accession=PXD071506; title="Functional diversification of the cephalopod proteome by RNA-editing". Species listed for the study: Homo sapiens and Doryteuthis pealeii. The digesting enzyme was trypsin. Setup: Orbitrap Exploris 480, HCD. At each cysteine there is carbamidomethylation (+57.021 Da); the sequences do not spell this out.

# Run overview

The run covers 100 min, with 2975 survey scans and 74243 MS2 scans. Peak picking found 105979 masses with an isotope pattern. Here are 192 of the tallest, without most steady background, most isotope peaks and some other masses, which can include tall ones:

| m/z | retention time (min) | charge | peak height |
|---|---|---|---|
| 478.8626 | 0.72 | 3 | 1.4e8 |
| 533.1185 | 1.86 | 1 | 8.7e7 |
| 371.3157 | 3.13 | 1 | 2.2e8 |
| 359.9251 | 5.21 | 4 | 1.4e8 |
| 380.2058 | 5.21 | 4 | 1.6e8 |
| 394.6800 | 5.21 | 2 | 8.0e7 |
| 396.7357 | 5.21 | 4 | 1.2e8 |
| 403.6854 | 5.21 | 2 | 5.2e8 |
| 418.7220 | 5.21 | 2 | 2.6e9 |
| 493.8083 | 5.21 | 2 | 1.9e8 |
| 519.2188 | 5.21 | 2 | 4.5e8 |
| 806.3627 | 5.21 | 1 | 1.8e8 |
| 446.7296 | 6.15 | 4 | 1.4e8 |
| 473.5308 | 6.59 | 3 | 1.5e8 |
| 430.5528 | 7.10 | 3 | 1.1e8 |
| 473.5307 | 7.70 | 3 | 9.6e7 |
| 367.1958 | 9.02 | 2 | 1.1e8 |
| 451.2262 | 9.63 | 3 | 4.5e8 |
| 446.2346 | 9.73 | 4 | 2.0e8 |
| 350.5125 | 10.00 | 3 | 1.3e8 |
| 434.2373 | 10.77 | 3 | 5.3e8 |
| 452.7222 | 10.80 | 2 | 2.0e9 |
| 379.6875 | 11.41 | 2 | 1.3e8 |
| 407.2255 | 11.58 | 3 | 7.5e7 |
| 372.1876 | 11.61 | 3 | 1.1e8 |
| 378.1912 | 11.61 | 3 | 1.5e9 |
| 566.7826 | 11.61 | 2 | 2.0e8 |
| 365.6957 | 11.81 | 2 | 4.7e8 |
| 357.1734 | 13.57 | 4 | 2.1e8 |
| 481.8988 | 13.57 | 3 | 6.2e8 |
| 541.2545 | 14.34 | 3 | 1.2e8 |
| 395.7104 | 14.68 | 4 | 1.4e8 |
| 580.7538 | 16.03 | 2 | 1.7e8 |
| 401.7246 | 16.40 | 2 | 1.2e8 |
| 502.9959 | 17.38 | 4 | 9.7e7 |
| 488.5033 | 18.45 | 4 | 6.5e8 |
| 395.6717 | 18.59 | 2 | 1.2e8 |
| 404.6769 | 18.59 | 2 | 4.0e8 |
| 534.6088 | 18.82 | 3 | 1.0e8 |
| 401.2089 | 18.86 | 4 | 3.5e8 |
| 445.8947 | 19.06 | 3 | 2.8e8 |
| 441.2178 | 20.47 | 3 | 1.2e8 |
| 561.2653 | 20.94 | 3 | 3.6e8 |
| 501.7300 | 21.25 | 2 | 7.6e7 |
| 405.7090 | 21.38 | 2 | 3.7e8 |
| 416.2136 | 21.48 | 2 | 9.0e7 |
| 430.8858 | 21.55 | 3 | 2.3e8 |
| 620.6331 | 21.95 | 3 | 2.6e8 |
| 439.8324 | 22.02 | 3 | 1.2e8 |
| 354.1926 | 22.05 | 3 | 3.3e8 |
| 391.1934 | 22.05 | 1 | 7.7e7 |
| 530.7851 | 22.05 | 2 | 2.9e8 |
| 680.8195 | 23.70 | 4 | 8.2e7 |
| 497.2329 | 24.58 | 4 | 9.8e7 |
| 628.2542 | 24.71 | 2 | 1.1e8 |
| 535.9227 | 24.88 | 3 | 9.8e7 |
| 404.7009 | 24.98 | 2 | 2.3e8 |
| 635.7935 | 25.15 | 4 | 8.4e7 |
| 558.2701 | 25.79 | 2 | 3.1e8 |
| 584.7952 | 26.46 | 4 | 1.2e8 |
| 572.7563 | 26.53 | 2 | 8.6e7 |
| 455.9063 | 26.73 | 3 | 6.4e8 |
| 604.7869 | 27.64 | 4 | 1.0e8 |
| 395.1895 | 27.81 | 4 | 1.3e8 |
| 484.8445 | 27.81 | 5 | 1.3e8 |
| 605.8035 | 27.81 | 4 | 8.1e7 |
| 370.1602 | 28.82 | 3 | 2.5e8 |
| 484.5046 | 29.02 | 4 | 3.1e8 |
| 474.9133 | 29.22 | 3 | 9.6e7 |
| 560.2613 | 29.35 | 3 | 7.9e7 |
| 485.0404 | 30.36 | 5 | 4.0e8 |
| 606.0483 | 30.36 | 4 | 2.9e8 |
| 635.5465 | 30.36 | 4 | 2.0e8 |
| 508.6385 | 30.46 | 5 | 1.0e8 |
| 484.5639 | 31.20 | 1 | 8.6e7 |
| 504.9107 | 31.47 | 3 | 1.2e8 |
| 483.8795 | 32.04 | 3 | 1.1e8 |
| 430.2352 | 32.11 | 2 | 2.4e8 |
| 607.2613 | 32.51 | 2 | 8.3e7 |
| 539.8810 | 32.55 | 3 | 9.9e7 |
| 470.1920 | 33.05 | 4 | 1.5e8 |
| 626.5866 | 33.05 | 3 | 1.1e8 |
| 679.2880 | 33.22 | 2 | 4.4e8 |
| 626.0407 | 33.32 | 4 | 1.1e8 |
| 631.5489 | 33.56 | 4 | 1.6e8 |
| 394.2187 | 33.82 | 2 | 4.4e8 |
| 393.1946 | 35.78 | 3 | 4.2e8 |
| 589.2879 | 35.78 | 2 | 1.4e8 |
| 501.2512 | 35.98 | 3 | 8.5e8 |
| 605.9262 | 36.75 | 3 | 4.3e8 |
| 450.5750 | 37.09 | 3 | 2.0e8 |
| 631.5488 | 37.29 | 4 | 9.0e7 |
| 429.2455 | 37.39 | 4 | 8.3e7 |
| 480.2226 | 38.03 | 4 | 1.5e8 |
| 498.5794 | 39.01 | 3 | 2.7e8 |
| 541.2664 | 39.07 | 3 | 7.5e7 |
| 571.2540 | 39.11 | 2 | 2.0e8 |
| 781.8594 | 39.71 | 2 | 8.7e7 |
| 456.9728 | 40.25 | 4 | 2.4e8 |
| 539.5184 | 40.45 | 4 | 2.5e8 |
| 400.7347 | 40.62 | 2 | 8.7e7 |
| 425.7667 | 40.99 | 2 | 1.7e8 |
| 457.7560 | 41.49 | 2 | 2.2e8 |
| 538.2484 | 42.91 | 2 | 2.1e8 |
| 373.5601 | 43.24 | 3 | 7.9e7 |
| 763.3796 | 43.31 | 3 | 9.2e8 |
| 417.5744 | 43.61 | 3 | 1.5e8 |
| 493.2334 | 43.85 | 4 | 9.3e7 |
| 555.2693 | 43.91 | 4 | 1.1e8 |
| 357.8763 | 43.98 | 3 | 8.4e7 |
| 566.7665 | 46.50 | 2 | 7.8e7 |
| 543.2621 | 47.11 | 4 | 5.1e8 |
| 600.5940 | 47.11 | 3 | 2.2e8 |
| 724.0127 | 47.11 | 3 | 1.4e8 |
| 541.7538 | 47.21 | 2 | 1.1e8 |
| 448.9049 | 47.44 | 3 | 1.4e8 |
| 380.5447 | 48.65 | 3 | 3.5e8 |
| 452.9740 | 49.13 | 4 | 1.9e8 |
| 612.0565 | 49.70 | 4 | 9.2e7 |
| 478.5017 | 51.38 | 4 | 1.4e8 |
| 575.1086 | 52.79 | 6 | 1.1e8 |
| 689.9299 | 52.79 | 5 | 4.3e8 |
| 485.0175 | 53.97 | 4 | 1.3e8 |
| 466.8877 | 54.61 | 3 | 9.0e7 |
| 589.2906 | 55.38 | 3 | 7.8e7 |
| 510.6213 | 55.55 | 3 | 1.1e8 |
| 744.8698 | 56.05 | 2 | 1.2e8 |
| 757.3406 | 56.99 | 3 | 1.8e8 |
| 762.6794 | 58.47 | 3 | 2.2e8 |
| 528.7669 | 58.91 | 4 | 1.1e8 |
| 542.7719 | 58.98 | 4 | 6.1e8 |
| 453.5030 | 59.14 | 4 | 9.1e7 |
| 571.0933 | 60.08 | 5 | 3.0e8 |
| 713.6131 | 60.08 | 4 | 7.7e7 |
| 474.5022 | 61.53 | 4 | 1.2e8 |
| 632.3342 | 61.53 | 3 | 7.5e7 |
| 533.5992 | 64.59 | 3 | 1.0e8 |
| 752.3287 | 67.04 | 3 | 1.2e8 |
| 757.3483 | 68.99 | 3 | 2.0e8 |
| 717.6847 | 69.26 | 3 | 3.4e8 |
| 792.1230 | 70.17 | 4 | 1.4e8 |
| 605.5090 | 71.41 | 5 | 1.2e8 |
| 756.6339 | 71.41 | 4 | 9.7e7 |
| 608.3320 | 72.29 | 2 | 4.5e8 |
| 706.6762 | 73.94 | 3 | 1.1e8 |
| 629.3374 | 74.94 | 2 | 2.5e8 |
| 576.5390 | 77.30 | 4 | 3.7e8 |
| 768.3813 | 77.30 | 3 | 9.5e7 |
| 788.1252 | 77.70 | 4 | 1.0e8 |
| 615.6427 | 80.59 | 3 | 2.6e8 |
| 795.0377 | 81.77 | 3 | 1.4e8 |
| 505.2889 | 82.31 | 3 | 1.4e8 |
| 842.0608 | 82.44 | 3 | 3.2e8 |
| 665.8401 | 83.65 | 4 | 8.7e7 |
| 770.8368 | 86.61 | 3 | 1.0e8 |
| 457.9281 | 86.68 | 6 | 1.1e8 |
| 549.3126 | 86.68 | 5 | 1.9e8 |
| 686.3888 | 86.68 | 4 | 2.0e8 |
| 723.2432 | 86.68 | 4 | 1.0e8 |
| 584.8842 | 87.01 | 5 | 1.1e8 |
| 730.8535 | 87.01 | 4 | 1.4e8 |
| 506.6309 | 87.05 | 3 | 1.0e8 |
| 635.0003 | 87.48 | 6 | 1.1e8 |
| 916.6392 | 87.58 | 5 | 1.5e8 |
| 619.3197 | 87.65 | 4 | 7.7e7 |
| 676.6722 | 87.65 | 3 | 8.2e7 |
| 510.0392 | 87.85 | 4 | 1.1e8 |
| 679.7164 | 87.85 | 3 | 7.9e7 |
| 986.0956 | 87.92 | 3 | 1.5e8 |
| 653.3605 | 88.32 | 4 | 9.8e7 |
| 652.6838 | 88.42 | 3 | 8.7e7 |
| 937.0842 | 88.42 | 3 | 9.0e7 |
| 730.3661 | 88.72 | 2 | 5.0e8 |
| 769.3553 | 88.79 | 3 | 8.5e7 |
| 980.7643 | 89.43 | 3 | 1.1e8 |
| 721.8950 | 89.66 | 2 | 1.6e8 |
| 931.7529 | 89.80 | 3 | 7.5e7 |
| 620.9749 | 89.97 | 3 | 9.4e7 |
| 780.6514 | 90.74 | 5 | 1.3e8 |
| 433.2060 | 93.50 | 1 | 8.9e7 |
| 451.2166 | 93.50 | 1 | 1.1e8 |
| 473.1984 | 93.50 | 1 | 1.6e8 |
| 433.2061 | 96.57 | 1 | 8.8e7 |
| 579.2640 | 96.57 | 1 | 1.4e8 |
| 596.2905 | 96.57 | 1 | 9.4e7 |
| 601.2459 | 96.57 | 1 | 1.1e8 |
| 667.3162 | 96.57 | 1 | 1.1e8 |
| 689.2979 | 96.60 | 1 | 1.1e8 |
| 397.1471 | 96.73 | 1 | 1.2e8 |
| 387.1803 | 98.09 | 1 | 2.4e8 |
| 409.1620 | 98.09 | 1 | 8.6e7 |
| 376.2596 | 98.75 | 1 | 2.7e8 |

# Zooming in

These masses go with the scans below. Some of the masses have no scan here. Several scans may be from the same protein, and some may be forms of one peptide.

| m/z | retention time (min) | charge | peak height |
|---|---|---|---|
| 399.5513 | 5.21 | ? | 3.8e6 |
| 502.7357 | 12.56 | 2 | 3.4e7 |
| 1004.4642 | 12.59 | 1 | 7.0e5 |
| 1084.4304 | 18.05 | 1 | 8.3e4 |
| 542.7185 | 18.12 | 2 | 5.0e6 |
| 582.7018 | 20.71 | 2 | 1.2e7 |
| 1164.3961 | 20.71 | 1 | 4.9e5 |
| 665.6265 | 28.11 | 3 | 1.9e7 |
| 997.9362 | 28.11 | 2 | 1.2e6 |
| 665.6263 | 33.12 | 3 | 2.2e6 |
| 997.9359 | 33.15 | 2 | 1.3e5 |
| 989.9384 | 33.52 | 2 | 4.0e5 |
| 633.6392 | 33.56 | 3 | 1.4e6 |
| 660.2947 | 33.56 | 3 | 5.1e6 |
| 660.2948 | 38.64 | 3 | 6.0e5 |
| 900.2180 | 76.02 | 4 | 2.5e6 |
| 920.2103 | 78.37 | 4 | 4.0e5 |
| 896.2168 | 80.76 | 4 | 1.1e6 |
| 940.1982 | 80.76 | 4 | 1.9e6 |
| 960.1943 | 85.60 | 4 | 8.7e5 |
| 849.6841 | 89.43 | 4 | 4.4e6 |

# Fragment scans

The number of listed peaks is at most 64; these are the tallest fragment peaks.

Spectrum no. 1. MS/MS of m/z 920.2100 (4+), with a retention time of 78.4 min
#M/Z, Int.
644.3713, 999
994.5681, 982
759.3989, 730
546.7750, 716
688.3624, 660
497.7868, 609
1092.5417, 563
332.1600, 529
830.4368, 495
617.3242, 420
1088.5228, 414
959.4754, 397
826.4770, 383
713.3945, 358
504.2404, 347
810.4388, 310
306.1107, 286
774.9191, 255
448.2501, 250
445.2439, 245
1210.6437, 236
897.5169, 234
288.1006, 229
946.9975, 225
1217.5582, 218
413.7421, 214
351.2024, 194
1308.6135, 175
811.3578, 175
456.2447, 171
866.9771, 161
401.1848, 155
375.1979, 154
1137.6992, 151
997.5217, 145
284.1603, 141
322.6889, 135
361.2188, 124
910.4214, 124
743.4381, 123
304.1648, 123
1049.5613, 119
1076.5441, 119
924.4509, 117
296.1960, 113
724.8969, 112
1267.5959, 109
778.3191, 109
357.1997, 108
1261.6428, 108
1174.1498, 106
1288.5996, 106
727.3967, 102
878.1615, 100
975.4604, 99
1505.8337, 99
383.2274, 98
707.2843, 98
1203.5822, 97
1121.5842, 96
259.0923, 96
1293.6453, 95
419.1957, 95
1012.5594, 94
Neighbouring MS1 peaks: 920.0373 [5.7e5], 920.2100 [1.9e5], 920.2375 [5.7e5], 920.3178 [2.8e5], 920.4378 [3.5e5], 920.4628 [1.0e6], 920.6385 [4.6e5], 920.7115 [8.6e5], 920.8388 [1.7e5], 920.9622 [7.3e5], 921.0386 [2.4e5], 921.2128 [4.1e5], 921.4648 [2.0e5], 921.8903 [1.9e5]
Putative peptide: AM(ox)SLQCAPTEKPLSDTIKSPVVSEPAIS(ph)PVSSVR - 0.90
Interpreted peaks: int(SPV) = 284.1603, b_3-18 = 288.1006, int(PVV) = 296.1960, b_3 = 306.1107, y_6^2 = 322.6889, y_7-98^2 = 357.1997, y_3 = 361.2188, int(SPVV) = 383.2274, b_4-18 = 401.1848, y_8-98^2 = 413.7421, b_4 = 419.1957, y_4 = 448.2501, int(PTEK) = 456.2447, y_10-98^2 = 497.7868, y_10^2 = 546.7750, y_6 = 644.3713, b_6 = 707.2843, y_7-98 = 713.3945, b_7 = 778.3191, y_8-98 = 826.4770, y_9-98 = 897.5169, y_8 = 924.4509, y_10-98 = 994.5681, y_10 = 1092.5417, y_23-98^2 = 1174.1498, y_11-18 = 1203.5822, y_12-98 = 1210.6437, b_24^2 = 1293.6453, y_12 = 1308.6135, y_15-98 = 1505.8337

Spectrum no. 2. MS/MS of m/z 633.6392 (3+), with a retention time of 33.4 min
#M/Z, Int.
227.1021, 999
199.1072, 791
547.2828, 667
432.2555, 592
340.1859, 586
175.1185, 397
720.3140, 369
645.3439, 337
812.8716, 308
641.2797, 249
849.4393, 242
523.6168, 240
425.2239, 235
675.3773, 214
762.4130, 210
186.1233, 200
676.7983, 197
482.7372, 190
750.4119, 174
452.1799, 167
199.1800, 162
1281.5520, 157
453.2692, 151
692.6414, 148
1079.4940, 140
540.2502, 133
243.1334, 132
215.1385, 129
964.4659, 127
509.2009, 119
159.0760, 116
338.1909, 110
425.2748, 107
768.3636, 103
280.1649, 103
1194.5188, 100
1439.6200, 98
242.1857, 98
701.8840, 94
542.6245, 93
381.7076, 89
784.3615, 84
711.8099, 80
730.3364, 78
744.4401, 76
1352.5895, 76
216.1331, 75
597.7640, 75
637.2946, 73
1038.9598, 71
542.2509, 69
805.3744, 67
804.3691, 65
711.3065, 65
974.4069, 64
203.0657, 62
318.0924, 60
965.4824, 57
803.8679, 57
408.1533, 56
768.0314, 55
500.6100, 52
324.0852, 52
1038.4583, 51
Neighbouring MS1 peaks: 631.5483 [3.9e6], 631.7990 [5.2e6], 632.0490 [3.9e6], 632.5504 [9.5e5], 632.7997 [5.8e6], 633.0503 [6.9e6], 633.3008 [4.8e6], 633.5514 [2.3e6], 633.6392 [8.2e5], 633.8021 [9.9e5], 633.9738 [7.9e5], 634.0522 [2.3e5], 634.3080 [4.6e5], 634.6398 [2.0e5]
Putative peptide: MTS(ph)PIGSGSEKSAKSPVR - 0.65; else MT(ph)SPIGSGSEKSAKSPVR - 0.20
Interpreted peaks, assuming the first: y_1 = 175.1185, y_3^2 = 186.1233, y_15^3 = 500.6100, y_13^2 = 645.3439, y_14^2 = 701.8840, y_7 = 744.4401, y_15^2 = 750.4119

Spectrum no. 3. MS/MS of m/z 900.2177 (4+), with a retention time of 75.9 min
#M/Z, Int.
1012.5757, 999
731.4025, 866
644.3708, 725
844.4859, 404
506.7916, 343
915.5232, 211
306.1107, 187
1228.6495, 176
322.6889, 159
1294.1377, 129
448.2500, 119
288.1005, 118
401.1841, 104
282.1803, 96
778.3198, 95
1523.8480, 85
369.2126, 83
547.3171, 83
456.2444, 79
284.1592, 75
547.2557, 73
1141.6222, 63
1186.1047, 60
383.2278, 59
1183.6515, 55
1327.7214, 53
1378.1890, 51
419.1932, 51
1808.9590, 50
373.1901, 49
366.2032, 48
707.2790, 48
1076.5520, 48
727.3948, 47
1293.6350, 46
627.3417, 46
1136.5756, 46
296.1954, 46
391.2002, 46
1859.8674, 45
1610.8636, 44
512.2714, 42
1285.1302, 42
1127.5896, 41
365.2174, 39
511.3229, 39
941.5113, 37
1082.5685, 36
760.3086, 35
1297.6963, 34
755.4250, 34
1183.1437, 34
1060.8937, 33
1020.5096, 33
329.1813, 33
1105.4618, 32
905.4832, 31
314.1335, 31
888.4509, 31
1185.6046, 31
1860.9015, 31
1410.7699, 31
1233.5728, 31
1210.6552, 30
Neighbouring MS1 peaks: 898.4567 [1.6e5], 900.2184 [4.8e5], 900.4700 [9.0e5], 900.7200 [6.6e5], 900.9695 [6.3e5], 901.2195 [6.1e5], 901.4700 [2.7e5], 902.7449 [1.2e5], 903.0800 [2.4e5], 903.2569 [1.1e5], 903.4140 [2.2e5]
Compared with scan 1, this peptide measures about 79.97 Da lighter. Shared peaks include that scan's b_3, b_4, b_6, b_7, b_24^2, y_4, y_6 and y_6^2. Moved by the same mass, divided by the ion's charge: scan 1's y_8 to 844.4859, y_10 to 1012.5757, y_10^2 to 506.7916, y_12 to 1228.6495.
Putative peptide: AM(ox)SLQCAPTEKPLSDTIKSPVVSEPAISPVSSVR - 0.99
Interpreted peaks: int(PAI) = 282.1803, int(SPV) = 284.1592, b_3-18 = 288.1005, int(PVV) = 296.1954, b_3 = 306.1107, int(SEP) = 314.1335, y_6^2 = 322.6889, int(SLQ) = 329.1813, y_7^2 = 366.2032, int(PAIS) = 369.2126, int(SPVV) = 383.2278, a_4 = 391.2002, b_4-18 = 401.1841, b_4 = 419.1932, y_4 = 448.2500, int(PTEK) = 456.2444, y_10^2 = 506.7916, int(PVVSE) = 512.2714, b_5 = 547.2557, y_5 = 547.3171, y_6-17 = 627.3417, y_6 = 644.3708, b_6 = 707.2790, y_7 = 731.4025, b_7-18 = 760.3086, b_7 = 778.3198, y_8 = 844.4859, y_9 = 915.5232, y_10 = 1012.5757, b_10 = 1105.4618, y_11 = 1141.6222, y_23^2 = 1183.1437, y_23^2 13C = 1183.6515, b_22^2 = 1185.6046, b_22^2 13C = 1186.1047, y_12-18 = 1210.6552, y_12 = 1228.6495, b_11 = 1233.5728, b_24-17^2 = 1285.1302, b_24^2 = 1293.6350, b_24^2 13C = 1294.1377, y_13 = 1327.7214, y_27^2 = 1410.7699, y_15 = 1523.8480, y_16 = 1610.8636, b_17 = 1859.8674

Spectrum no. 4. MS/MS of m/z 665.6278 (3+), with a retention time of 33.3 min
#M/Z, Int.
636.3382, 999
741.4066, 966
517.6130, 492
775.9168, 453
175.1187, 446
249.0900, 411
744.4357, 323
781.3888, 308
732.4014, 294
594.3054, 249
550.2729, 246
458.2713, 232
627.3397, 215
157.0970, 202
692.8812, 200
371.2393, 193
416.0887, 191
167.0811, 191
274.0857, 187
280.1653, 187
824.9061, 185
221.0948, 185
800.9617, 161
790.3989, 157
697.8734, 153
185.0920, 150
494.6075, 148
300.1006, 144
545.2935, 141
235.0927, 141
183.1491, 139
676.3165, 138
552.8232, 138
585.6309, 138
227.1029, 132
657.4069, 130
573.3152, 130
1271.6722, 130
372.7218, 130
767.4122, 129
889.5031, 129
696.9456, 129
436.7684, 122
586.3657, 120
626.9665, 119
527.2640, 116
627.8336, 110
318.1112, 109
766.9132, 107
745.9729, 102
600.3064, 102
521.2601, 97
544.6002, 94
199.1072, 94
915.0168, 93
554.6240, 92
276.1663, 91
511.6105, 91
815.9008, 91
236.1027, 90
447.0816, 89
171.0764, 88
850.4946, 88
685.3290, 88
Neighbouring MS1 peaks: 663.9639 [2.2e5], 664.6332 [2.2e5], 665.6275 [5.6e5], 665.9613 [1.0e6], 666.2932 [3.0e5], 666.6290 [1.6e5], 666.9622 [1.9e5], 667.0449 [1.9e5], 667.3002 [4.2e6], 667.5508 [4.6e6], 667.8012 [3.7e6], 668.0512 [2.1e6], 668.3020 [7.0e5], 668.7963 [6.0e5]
Putative peptide: M(ox)TS(ph)PIGS(ph)GSEKSAKSPVR - 0.95
Interpreted peaks: y_1 = 175.1187, b_2-64 = 185.0920, a_2 = 221.0948, b_2 = 249.0900, b_3-98 = 318.1112, y_3 = 371.2393, y_7^2 = 372.7218, b_3 = 416.0887, y_8^2 = 436.7684, y_4 = 458.2713, y_15^3 = 527.2640, y_11^2 = 573.3152, y_5 = 586.3657, y_13-98^2 = 636.3382, y_6 = 657.4069, y_13-18^2 = 676.3165, y_13^2 = 685.3290, y_14-98^2 = 692.8812, y_15-98^2 = 741.4066, y_7 = 744.4357, y_15-18^2 = 781.3888, y_15^2 = 790.3989, y_16-98^2 = 824.9061, y_13-98 = 1271.6722

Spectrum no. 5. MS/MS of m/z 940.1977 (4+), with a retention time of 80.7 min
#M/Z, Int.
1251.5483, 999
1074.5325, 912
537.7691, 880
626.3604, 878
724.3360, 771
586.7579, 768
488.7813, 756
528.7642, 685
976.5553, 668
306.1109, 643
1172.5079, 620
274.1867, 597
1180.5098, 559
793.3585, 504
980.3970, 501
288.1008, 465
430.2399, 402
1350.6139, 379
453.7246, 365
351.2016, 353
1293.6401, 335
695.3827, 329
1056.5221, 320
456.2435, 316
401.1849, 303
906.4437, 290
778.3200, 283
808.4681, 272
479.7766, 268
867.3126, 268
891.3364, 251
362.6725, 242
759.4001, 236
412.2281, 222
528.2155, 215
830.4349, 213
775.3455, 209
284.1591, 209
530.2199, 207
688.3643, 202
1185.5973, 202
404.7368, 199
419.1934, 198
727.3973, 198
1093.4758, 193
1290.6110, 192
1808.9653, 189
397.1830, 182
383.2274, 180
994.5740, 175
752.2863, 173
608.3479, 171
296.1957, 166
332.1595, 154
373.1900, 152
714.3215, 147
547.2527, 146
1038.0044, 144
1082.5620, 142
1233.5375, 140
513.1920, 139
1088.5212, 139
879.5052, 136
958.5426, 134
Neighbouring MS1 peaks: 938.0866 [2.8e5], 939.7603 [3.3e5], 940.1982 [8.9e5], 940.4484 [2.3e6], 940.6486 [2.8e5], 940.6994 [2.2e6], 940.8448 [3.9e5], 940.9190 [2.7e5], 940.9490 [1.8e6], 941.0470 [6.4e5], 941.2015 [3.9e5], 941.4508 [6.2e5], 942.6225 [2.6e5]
Relative to scan 1, the neutral mass is about 79.95 Da heavier. The peaks in common include scan 1's b_3, b_4, b_7 and b_24^2. Moved by the same mass, divided by the ion's charge: that scan's y_6 to 724.3360, y_6^2 to 362.6725, y_10 to 1172.5079, y_10^2 to 586.7579.
Putative peptide: AM(ox)SLQCAPTEKPLSDTIKSPVVSEPAIS(ph)PVSS(ph)VR - 0.65; else AM(ox)SLQCAPTEKPLSDTIKSPVVSEPAIS(ph)PVS(ph)SVR - 0.25
Interpreted peaks, assuming the first: y_2 = 274.1867, int(SPV) = 284.1591, b_3-18 = 288.1008, int(PVV) = 296.1957, b_3 = 306.1109, y_6^2 = 362.6725, int(SPVV) = 383.2274, y_7-98^2 = 397.1830, b_4-18 = 401.1849, b_4 = 419.1934, y_4-98 = 430.2399, y_8-98^2 = 453.7246, int(PTEK) = 456.2435, y_4 = 528.2155, y_10-98^2 = 537.7691, b_5 = 547.2527, y_10^2 = 586.7579, y_6-98 = 626.3604, b_7-64 = 714.3215, y_6 = 724.3360, b_7 = 778.3200, y_7-98 = 793.3585, y_7 = 891.3364, y_8-98 = 906.4437, b_19^2 = 1038.0044, y_10-98 = 1074.5325, y_10 = 1172.5079, b_22^2 = 1185.5973, y_12-98 = 1290.6110, b_24^2 = 1293.6401

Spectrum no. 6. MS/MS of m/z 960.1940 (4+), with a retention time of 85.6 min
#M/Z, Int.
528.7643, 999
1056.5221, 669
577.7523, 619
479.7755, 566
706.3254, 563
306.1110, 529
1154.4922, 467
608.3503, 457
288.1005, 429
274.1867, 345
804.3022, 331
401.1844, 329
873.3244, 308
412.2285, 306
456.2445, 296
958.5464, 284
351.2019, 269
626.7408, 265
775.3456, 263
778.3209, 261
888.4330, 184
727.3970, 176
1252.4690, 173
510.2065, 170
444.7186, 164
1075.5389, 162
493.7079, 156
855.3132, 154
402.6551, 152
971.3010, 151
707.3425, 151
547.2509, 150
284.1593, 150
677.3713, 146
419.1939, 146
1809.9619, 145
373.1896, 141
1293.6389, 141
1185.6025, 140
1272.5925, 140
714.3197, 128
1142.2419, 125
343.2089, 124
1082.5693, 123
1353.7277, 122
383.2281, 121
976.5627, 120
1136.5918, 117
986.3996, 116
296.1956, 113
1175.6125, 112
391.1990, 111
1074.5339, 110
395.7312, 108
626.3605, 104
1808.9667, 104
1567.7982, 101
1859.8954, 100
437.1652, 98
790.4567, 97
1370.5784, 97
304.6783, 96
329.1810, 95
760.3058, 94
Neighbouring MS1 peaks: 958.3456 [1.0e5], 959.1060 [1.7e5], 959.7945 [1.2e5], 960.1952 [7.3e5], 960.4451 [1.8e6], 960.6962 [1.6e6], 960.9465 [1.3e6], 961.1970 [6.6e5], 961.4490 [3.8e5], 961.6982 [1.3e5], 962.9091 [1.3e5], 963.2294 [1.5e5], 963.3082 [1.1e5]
Compared with scan 1, this peptide measures about 159.94 Da heavier. Recurring here: that scan's b_3, b_4, b_7 and b_24^2. Moved by the same mass, divided by the ion's charge: that scan's y_6 to 804.3022, y_6^2 to 402.6551, y_10 to 1252.4690, y_10^2 to 626.7408.
Putative peptide: AM(ox)SLQCAPTEKPLSDTIKSPVVSEPAIS(ph)PVS(ph)S(ph)VR - 0.90
Interpreted peaks: y_2 = 274.1867, int(SPV) = 284.1593, b_3-18 = 288.1005, int(PVV) = 296.1956, b_3 = 306.1110, int(SLQ) = 329.1810, y_3-98 = 343.2089, int(SPVV) = 383.2281, a_4 = 391.1990, b_4-18 = 401.1844, y_6^2 = 402.6551, b_4 = 419.1939, y_7-98^2 = 437.1652, int(PTEK) = 456.2445, y_8-98^2 = 493.7079, y_4-98 = 510.2065, b_5 = 547.2509, y_10-98^2 = 577.7523, y_10^2 = 626.7408, y_6-98 = 706.3254, b_7-64 = 714.3197, b_7-18 = 760.3058, b_7 = 778.3209, y_6 = 804.3022, y_7-98 = 873.3244, y_7 = 971.3010, y_8-98 = 986.3996, y_10-98 = 1154.4922, b_22^2 = 1185.6025, y_10 = 1252.4690, b_24^2 = 1293.6389, y_12-98 = 1370.5784, b_17 = 1859.8954

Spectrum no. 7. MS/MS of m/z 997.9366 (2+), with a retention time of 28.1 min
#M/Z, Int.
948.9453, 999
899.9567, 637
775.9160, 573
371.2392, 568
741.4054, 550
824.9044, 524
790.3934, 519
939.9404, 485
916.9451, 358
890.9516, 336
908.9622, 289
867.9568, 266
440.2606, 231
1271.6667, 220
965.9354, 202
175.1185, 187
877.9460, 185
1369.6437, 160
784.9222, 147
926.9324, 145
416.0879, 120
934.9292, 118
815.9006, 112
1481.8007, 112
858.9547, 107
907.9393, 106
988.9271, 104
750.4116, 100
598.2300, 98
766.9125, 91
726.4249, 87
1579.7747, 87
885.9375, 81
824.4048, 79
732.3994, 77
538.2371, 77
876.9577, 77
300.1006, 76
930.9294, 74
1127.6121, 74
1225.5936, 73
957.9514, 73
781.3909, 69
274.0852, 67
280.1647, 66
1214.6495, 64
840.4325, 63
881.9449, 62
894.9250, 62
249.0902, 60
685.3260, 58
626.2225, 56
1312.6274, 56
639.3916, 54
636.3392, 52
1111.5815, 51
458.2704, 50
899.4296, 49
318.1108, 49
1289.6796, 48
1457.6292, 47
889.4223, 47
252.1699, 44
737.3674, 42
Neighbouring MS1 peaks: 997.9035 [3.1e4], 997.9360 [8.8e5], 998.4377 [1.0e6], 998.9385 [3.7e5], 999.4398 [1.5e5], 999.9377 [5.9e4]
Same neutral mass as scan 4, in a different charge state, but 5 min earlier. A modification may sit on another residue here, which would move the fragments between the two sites. Shared peaks include that scan's b_2, b_3, y_1, y_3, y_13^2 and y_15^2.
Putative peptide: M(ox)TS(ph)PIGSGSEKSAKS(ph)PVR - 0.98
Interpreted peaks: y_1 = 175.1185, b_2 = 249.0902, b_3-98 = 318.1108, y_3 = 371.2392, b_3 = 416.0879, y_4-98 = 440.2606, y_4 = 538.2371, a_5 = 598.2300, b_5 = 626.2225, y_13-98^2 = 636.3392, y_6-98 = 639.3916, y_13^2 = 685.3260, y_7-98 = 726.4249, y_6 = 737.3674, y_15-98^2 = 741.4054, y_15-18^2 = 781.3909, y_15^2 = 790.3934, y_7 = 824.4048, y_16-98^2 = 824.9044, prec-98^2 = 948.9453, prec-64^2 = 965.9354, prec-18^2 = 988.9271, y_11-98 = 1127.6121, y_12-98 = 1214.6495, y_11 = 1225.5936, y_13-98 = 1271.6667, y_12 = 1312.6274, y_13 = 1369.6437, b_14 = 1457.6292, y_15-98 = 1481.8007, y_15 = 1579.7747

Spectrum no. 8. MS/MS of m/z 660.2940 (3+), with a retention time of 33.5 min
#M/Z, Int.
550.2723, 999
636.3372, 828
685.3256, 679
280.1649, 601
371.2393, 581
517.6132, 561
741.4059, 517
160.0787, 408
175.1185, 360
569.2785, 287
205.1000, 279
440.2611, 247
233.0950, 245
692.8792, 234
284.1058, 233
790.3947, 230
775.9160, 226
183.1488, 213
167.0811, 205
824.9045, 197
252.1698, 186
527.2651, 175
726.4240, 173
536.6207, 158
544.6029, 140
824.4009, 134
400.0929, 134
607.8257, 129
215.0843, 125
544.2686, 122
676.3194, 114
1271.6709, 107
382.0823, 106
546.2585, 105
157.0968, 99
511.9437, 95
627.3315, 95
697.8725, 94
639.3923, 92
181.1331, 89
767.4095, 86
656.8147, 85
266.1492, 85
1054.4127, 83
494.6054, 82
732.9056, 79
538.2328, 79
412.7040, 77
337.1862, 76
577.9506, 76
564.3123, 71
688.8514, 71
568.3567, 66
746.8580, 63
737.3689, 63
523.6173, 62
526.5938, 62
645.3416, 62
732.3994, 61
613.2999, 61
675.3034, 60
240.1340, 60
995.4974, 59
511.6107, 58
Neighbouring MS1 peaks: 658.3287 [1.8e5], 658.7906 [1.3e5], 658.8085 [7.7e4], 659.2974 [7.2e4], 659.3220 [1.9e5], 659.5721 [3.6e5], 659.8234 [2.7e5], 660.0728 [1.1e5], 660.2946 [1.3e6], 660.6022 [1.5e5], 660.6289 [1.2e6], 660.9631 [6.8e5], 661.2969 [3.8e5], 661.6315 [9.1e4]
Compared with scan 7, this peptide measures about 16.00 Da lighter. The peaks in common include scan 7's y_1, y_3, y_4, y_6, y_7, y_13^2 and y_15^2. Shifted by that mass: that scan's b_2 to 233.0950, b_3 to 400.0929.
Putative peptide: MTS(ph)PIGSGSEKSAKS(ph)PVR - 0.99
Interpreted peaks: y_1 = 175.1185, a_2 = 205.1000, b_2-18 = 215.0843, b_2 = 233.0950, y_3 = 371.2393, b_3-18 = 382.0823, b_3 = 400.0929, y_7^2 = 412.7040, y_4-98 = 440.2611, y_15^3 = 527.2651, y_4 = 538.2328, y_11-98^2 = 564.3123, y_5-98 = 568.3567, b_6-98 = 569.2785, y_12-98^2 = 607.8257, y_11^2 = 613.2999, y_13-98^2 = 636.3372, y_6-98 = 639.3923, y_12^2 = 656.8147, y_13-18^2 = 676.3194, y_13^2 = 685.3256, y_14-98^2 = 692.8792, y_7-98 = 726.4240, y_6 = 737.3689, y_15-98^2 = 741.4059, y_15^2 = 790.3947, y_7 = 824.4009, y_16-98^2 = 824.9045, y_13-98 = 1271.6709

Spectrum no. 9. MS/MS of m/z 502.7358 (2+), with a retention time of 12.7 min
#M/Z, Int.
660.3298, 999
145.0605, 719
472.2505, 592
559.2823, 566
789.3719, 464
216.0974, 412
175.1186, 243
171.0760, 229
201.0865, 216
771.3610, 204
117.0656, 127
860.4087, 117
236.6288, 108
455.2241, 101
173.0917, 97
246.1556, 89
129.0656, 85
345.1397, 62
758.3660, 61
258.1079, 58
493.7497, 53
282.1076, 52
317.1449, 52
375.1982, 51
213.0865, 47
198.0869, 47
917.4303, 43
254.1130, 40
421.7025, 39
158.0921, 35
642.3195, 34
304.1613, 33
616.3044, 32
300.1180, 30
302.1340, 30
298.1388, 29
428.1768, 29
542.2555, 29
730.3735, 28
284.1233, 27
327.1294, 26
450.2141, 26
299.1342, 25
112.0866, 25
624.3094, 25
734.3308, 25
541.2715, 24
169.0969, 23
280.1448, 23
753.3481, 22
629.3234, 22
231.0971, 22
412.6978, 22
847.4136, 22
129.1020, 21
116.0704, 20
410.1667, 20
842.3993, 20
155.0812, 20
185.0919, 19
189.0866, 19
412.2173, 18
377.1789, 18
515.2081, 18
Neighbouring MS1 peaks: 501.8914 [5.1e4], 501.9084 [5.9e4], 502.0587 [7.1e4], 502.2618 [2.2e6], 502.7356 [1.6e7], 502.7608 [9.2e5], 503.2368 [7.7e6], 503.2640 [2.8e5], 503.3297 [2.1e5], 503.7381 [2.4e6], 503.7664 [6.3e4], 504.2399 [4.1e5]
Putative peptide: SGAETSPAER - 0.99
Interpreted peaks: R-17 immonium = 112.0866, a_2 = 117.0656, int(GA) = 129.0656, b_2 = 145.0605, y_1-17 = 158.0921, int(PA) = 169.0969, int(TS-18) = 171.0760, int(AE-28) = 173.0917, y_1 = 175.1186, int(SP) = 185.0919, int(TS) = 189.0866, b_3-18 = 198.0869, int(AE) = 201.0865, int(ET-18) = 213.0865, b_3 = 216.0974, int(ET) = 231.0971, int(GAE) = 258.1079, y_5^2 = 280.1448, int(AET-18) = 284.1233, int(PAE) = 298.1388, int(AET) = 302.1340, y_2 = 304.1613, a_4 = 317.1449, b_4-18 = 327.1294, b_4 = 345.1397, y_3 = 375.1982, y_8-18^2 = 421.7025, b_5-18 = 428.1768, y_9-18^2 = 450.2141, y_4-17 = 455.2241, y_4 = 472.2505, b_6-18 = 515.2081, y_5-18 = 541.2715, y_5-17 = 542.2555, y_5 = 559.2823, y_6-18 = 642.3195, y_6 = 660.3298, y_7-18 = 771.3610, y_7 = 789.3719, y_8-18 = 842.3993, y_8 = 860.4087, y_9 = 917.4303

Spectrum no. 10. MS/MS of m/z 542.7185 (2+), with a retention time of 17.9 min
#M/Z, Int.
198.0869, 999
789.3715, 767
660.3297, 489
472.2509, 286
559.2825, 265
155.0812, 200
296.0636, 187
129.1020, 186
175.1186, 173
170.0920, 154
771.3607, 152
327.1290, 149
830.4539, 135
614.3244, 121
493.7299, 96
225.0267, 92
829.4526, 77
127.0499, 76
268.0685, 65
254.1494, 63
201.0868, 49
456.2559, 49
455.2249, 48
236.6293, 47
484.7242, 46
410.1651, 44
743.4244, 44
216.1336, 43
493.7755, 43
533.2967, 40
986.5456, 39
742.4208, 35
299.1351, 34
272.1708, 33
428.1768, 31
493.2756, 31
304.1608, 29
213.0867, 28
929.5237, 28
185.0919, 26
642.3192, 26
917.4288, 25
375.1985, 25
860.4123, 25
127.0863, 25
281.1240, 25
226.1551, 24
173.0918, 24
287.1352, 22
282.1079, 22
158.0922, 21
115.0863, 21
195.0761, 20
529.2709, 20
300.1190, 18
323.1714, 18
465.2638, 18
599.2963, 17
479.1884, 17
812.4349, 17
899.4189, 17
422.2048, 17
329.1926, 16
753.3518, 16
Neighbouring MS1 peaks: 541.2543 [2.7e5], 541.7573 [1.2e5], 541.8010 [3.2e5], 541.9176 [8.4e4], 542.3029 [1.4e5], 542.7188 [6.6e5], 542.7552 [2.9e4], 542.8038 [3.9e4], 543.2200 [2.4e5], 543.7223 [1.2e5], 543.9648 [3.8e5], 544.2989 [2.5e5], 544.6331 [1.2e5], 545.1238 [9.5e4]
Against scan 9, the neutral mass is about 79.97 Da heavier. The peaks in common include that scan's y_2, y_3, y_4, y_5, y_6, y_7, y_8 and y_9. Moved by the same mass: scan 9's b_2 to 225.0267, b_3 to 296.0636.
Putative peptide: S(ph)GAETSPAER - 0.99
Interpreted peaks: b_2-98 = 127.0499, y_1-17 = 158.0922, int(AE-28) = 173.0918, y_1 = 175.1186, int(SP) = 185.0919, b_3-98 = 198.0869, int(AE) = 201.0868, b_2 = 225.0267, a_3 = 268.0685, y_2-17 = 287.1352, b_3 = 296.0636, y_2 = 304.1608, b_4-98 = 327.1290, y_3 = 375.1985, b_5-98 = 428.1768, y_4-17 = 455.2249, y_4 = 472.2509, prec-98^2 = 493.7299, y_5 = 559.2825, y_6-18 = 642.3192, y_6 = 660.3297, y_7-18 = 771.3607, y_7 = 789.3715, y_8 = 860.4123, y_9-18 = 899.4189, y_9 = 917.4288

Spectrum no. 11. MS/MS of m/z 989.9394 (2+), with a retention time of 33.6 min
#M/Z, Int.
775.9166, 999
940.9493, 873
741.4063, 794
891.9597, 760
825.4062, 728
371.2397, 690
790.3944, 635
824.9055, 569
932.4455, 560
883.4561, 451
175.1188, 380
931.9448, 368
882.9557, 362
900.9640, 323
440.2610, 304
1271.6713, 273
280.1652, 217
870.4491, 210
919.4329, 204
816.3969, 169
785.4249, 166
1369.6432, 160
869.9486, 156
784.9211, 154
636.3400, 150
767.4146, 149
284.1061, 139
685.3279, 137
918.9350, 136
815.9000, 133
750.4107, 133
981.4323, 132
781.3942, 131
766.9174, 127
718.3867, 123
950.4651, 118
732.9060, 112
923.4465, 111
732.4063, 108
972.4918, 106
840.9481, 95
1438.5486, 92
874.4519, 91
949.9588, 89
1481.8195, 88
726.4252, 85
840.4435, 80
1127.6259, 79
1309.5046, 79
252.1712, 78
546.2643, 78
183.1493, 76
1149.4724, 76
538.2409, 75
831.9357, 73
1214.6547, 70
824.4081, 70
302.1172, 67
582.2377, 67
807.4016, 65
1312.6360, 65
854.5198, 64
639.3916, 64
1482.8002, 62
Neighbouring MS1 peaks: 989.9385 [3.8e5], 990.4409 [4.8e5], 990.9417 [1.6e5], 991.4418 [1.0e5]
Same neutral mass as scan 8, at another charge and at about the same time. Recurring here: scan 8's y_1, y_3, y_4, y_7, y_13^2 and y_15^2.
Putative peptide: MTS(ph)PIGSGSEKSAKS(ph)PVR - 0.95; else MT(ph)SPIGSGSEKSAKS(ph)PVR - 0.05
Interpreted peaks, assuming the first: y_1 = 175.1188, b_3-98 = 302.1172, y_3 = 371.2397, y_4-98 = 440.2610, y_4 = 538.2409, y_13-98^2 = 636.3400, y_6-98 = 639.3916, y_13^2 = 685.3279, y_7-98 = 726.4252, y_15-98^2 = 741.4063, y_15-18^2 = 781.3942, y_15^2 = 790.3944, y_7 = 824.4081, y_16-98^2 = 824.9055, y_16-98^2 13C = 825.4062, y_8-98 = 854.5198, prec-98^2 = 940.9493, prec-17^2 = 981.4323, y_11-98 = 1127.6259, y_12-98 = 1214.6547, y_13-98 = 1271.6713, y_12 = 1312.6360, y_13 = 1369.6432, y_15-98 = 1481.8195

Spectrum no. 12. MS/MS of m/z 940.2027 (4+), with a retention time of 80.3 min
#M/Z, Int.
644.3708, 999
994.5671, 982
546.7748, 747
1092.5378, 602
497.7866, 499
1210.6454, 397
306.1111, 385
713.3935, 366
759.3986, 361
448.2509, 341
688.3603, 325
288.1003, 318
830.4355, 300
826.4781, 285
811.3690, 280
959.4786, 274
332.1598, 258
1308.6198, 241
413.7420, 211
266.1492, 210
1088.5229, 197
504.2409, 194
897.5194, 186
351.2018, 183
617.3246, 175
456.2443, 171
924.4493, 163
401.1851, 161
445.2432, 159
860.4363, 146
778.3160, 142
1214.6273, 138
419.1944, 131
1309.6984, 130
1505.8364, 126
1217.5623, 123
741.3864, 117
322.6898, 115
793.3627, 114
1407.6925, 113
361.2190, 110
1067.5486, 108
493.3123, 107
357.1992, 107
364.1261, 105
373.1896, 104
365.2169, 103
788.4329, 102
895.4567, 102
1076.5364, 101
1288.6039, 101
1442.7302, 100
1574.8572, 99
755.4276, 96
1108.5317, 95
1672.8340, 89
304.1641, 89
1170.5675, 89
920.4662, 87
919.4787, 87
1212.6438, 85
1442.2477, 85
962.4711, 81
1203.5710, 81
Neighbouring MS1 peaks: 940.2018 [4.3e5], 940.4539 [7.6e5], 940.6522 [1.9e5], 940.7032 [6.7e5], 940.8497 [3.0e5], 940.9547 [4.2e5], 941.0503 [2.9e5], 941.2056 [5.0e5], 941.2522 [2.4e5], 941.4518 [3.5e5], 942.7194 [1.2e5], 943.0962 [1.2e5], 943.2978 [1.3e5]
Against scan 6, the neutral mass is about 79.97 Da lighter. The peaks in common include scan 6's b_3, b_4 and b_7.
Putative peptide: AM(ox)SLQCAPTEKPLSDTIKS(ph)PVVSEPAIS(ph)PVSSVR - 0.60; else AM(ox)SLQCAPTEKPLS(ph)DTIKSPVVSEPAIS(ph)PVSSVR - 0.15; else AM(ox)SLQCAPTEKPLSDT(ph)IKSPVVSEPAIS(ph)PVSSVR - 0.05; else AM(ox)SLQCAPT(ph)EKPLSDTIKSPVVSEPAIS(ph)PVSSVR - 0.05
Interpreted peaks, assuming the first: b_3-18 = 288.1003, b_3 = 306.1111, y_6^2 = 322.6898, y_7-98^2 = 357.1992, y_3 = 361.2190, int(S(ph)PV) = 364.1261, b_4-18 = 401.1851, y_8-98^2 = 413.7420, b_4 = 419.1944, y_4 = 448.2509, int(PTEK) = 456.2443, y_10-98^2 = 497.7866, y_10^2 = 546.7748, y_6 = 644.3708, y_7-98 = 713.3935, b_7 = 778.3160, y_7-18 = 793.3627, y_7 = 811.3690, y_8-98 = 826.4781, y_9-98 = 897.5194, y_8 = 924.4493, y_10-98 = 994.5671, y_10 = 1092.5378, y_11-18 = 1203.5710, y_12-98 = 1210.6454, y_12 = 1308.6198, y_13-98 = 1309.6984, y_13 = 1407.6925, y_15-98 = 1505.8364, y_16-98 = 1672.8340

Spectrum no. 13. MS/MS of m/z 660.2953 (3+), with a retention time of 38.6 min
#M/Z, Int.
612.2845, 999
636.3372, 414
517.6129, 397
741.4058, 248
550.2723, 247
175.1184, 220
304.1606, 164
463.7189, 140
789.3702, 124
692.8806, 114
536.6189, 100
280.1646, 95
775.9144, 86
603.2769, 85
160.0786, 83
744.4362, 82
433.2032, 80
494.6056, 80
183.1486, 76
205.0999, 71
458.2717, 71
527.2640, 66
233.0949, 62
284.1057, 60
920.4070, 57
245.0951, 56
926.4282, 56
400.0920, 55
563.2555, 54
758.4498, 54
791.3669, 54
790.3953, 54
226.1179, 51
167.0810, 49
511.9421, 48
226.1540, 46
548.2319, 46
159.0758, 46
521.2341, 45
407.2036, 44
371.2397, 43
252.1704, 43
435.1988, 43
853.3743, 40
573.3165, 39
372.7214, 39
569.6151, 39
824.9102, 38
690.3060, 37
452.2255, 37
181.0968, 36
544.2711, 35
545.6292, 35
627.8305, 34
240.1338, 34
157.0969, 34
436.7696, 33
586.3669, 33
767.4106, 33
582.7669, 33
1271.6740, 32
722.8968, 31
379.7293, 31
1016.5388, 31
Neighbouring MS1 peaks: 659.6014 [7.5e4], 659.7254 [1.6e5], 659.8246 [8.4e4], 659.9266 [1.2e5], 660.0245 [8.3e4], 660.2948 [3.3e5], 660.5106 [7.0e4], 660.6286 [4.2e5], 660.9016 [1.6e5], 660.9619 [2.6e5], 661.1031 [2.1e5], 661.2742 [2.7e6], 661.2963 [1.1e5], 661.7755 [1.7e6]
Same neutral mass as scan 11, at another charge, but 5 min later. A modification may sit on another residue here, which would move the fragments between the two sites. Shared peaks include that scan's y_1, y_3 and y_15^2.
Putative peptide: MTS(ph)PIGS(ph)GSEKSAKSPVR - 0.95
Interpreted peaks: y_1 = 175.1184, a_2 = 205.0999, b_2 = 233.0949, y_3 = 371.2397, y_7^2 = 372.7214, b_3 = 400.0920, y_8^2 = 436.7696, y_4 = 458.2717, y_15^3 = 527.2640, y_11^2 = 573.3165, y_5 = 586.3669, y_13-98^2 = 636.3372, y_14-98^2 = 692.8806, y_15-98^2 = 741.4058, y_7 = 744.4362, y_15^2 = 790.3953, y_16-98^2 = 824.9102, y_13-98 = 1271.6740

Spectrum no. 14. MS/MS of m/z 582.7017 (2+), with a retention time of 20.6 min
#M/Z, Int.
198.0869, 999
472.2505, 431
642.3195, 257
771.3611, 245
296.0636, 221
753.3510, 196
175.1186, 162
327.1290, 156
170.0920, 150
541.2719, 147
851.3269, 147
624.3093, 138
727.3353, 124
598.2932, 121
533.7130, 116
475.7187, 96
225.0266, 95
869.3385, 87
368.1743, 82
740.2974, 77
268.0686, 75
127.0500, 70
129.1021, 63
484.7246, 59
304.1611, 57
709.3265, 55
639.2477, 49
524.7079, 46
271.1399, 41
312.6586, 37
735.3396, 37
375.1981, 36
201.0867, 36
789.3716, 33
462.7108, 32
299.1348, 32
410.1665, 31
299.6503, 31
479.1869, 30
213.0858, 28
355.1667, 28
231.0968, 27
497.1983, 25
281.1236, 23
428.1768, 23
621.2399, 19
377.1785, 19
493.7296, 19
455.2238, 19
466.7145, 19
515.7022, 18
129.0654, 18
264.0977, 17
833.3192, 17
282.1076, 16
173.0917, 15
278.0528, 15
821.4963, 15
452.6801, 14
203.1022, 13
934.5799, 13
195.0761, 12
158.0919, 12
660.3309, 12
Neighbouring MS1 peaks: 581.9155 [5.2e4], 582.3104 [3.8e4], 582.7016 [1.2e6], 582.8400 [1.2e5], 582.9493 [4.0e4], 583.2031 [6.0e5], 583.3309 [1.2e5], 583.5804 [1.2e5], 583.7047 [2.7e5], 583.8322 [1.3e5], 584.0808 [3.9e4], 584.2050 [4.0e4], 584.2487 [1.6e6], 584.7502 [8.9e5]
Compared with scan 10, this peptide measures about 79.97 Da heavier. Shared peaks include scan 10's b_2, b_3, y_1, y_2, y_3 and y_4. Shifted by that mass: scan 10's y_5 to 639.2477, y_6 to 740.2974, y_7 to 869.3385.
Putative peptide: S(ph)GAETS(ph)PAER - 0.99
Interpreted peaks: b_2-98 = 127.0500, int(GA) = 129.0654, y_1-17 = 158.0919, int(AE-28) = 173.0917, y_1 = 175.1186, b_3-98 = 198.0869, int(AE) = 201.0867, int(ET-28) = 203.1022, int(ET-18) = 213.0858, b_2 = 225.0266, int(ET) = 231.0968, a_3 = 268.0686, y_5-98^2 = 271.1399, b_3-18 = 278.0528, b_3 = 296.0636, y_2 = 304.1611, b_4-98 = 327.1290, y_3 = 375.1981, b_5-98 = 428.1768, y_4-17 = 455.2238, y_4 = 472.2505, prec-98^2 = 533.7130, y_5-98 = 541.2719, y_5-18 = 621.2399, y_5 = 639.2477, y_6-98 = 642.3195, y_6 = 740.2974, y_7-98 = 771.3611, y_7-18 = 851.3269, y_7 = 869.3385

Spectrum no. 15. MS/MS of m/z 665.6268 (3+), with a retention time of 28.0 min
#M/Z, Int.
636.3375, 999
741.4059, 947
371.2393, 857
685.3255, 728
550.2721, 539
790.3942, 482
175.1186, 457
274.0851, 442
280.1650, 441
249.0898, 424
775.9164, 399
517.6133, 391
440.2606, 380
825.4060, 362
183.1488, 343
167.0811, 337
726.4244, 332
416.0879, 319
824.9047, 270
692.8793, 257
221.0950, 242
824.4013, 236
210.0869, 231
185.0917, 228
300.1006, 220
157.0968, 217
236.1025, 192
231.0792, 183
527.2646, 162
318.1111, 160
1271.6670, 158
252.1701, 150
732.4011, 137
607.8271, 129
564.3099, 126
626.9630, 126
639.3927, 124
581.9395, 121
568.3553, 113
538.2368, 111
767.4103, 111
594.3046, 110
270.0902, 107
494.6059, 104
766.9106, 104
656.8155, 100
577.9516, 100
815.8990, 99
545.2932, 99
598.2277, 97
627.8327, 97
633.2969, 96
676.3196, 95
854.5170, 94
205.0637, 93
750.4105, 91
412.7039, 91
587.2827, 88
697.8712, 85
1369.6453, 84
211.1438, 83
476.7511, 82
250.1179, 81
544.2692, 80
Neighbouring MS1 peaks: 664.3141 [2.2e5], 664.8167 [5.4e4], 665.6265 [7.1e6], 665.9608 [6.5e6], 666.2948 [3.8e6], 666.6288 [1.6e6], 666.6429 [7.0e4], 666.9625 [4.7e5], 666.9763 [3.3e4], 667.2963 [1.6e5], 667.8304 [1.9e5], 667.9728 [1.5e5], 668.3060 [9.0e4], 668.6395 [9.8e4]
The same neutral mass as scan 7, at another charge and at about the same time. The peaks in common include scan 7's b_3, y_1, y_3, y_4, y_7, y_13, y_13^2 and y_15^2.
Putative peptide: M(ox)TS(ph)PIGSGSEKSAKS(ph)PVR - 0.99
Interpreted peaks: y_1 = 175.1186, int(PI-28) = 183.1488, b_2-64 = 185.0917, int(PI) = 211.1438, a_2 = 221.0950, b_2-18 = 231.0792, b_2 = 249.0898, b_3-98 = 318.1111, y_3 = 371.2393, y_7^2 = 412.7039, b_3 = 416.0879, y_4-98 = 440.2606, y_8^2 = 476.7511, y_15^3 = 527.2646, y_4 = 538.2368, y_11-98^2 = 564.3099, y_5-98 = 568.3553, y_12-98^2 = 607.8271, y_13-98^2 = 636.3375, y_6-98 = 639.3927, y_12^2 = 656.8155, y_13-18^2 = 676.3196, y_13^2 = 685.3255, y_14-98^2 = 692.8793, y_7-98 = 726.4244, y_15-98^2 = 741.4059, y_15^2 = 790.3942, y_7 = 824.4013, y_16-98^2 = 824.9047, y_16-98^2 13C = 825.4060, y_8-98 = 854.5170, y_13-98 = 1271.6670, y_13 = 1369.6453

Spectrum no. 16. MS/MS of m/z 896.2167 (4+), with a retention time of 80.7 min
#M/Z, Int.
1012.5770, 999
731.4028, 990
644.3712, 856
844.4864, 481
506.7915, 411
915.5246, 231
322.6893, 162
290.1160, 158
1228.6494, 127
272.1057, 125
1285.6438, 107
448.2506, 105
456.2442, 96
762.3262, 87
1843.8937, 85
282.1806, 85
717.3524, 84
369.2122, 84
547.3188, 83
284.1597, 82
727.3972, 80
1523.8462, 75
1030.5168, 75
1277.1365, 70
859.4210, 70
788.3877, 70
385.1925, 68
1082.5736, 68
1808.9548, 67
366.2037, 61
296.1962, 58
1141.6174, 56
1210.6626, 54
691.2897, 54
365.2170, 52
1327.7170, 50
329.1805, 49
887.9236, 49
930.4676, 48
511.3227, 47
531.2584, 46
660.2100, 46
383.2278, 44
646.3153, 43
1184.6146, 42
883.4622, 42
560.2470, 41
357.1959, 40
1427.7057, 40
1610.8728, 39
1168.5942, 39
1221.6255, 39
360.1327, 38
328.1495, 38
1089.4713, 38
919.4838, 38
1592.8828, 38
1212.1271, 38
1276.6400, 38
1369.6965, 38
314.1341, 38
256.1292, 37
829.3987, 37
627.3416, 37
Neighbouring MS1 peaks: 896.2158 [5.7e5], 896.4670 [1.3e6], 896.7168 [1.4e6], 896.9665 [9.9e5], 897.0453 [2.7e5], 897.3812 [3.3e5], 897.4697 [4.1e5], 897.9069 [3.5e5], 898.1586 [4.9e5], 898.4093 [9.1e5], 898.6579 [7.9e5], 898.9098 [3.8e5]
Relative to scan 3, the neutral mass is about 16.00 Da lighter. Recurring here: scan 3's y_9, y_10, y_10^2, y_11, y_12, y_13, y_15 and y_16. Shifted by that mass: scan 3's b_5 to 531.2584, b_6 to 691.2897, b_7 to 762.3262, b_10 to 1089.4713, b_17 to 1843.8937.
Putative peptide: AMSLQCAPTEKPLSDTIKSPVVSEPAISPVSSVR - 0.99
Interpreted peaks: b_3-18 = 272.1057, int(PAI) = 282.1806, int(SPV) = 284.1597, b_3 = 290.1160, int(PVV) = 296.1962, int(SEP) = 314.1341, y_6^2 = 322.6893, int(PTE) = 328.1495, int(SLQ) = 329.1805, y_7-18^2 = 357.1959, int(QCA) = 360.1327, y_7^2 = 366.2037, int(PAIS) = 369.2122, int(SPVV) = 383.2278, b_4-18 = 385.1925, y_4 = 448.2506, int(PTEK) = 456.2442, y_10^2 = 506.7915, b_5 = 531.2584, y_5 = 547.3188, y_6-17 = 627.3416, y_6 = 644.3712, b_6 = 691.2897, y_7 = 731.4028, b_7 = 762.3262, y_8 = 844.4864, y_9 = 915.5246, y_10 = 1012.5770, b_10 = 1089.4713, y_11 = 1141.6174, b_22-18^2 = 1168.5942, b_23-18^2 = 1212.1271, y_12 = 1228.6494, b_24-18^2 = 1276.6400, b_24-17^2 = 1277.1365, b_24^2 = 1285.6438, y_13 = 1327.7170, b_26^2 = 1369.6965, b_13 = 1427.7057, y_15 = 1523.8462, y_16 = 1610.8728, b_17 = 1843.8937

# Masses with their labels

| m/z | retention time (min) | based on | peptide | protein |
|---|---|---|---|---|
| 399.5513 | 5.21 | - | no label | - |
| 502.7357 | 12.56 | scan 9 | SGAETSPAER | NF220 |
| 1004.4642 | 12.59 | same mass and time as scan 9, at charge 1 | SGAETSPAER | NF220 |
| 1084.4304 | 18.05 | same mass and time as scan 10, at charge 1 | S(ph)GAETSPAER | NF220 |
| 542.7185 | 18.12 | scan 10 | S(ph)GAETSPAER | NF220 |
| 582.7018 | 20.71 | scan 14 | S(ph)GAETS(ph)PAER | NF220 |
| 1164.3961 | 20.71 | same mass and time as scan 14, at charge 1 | S(ph)GAETS(ph)PAER | NF220 |
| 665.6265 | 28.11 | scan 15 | M(ox)TS(ph)PIGSGSEKSAKS(ph)PVR | NF220 |
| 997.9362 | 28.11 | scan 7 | M(ox)TS(ph)PIGSGSEKSAKS(ph)PVR | NF220 |
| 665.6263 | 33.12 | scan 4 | M(ox)TS(ph)PIGS(ph)GSEKSAKSPVR | NF220 |
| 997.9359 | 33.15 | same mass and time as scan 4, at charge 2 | M(ox)TS(ph)PIGS(ph)GSEKSAKSPVR | NF220 |
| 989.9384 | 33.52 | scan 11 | MTS(ph)PIGSGSEKSAKS(ph)PVR (site uncertain) | NF220 |
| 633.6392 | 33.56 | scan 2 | MTS(ph)PIGSGSEKSAKSPVR (site uncertain) | NF220 |
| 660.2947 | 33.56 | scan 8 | MTS(ph)PIGSGSEKSAKS(ph)PVR | NF220 |
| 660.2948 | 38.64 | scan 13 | MTS(ph)PIGS(ph)GSEKSAKSPVR | NF220 |
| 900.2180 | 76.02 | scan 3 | AM(ox)SLQCAPTEKPLSDTIKSPVVSEPAISPVSSVR | NF220 |
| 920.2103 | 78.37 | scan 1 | AM(ox)SLQCAPTEKPLSDTIKSPVVSEPAIS(ph)PVSSVR | NF220 |
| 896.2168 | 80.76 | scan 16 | AMSLQCAPTEKPLSDTIKSPVVSEPAISPVSSVR | NF220 |
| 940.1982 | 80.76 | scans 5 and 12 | AM(ox)SLQCAPTEKPLSDTIKSPVVSEPAIS(ph)PVSS(ph)VR (site uncertain) | NF220 |
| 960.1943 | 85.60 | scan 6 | AM(ox)SLQCAPTEKPLSDTIKSPVVSEPAIS(ph)PVS(ph)S(ph)VR | NF220 |
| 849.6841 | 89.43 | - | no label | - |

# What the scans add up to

- Scans 1, 2, 3, 4, 5, 6, 7, 8, 9, 10, 11, 12, 13, 14, 15 and 16: 3 peptides of Neurofilament protein (NF220, Q25388, Doryteuthis pealeii). These scans cover residues 671-732 of its 1200 residues.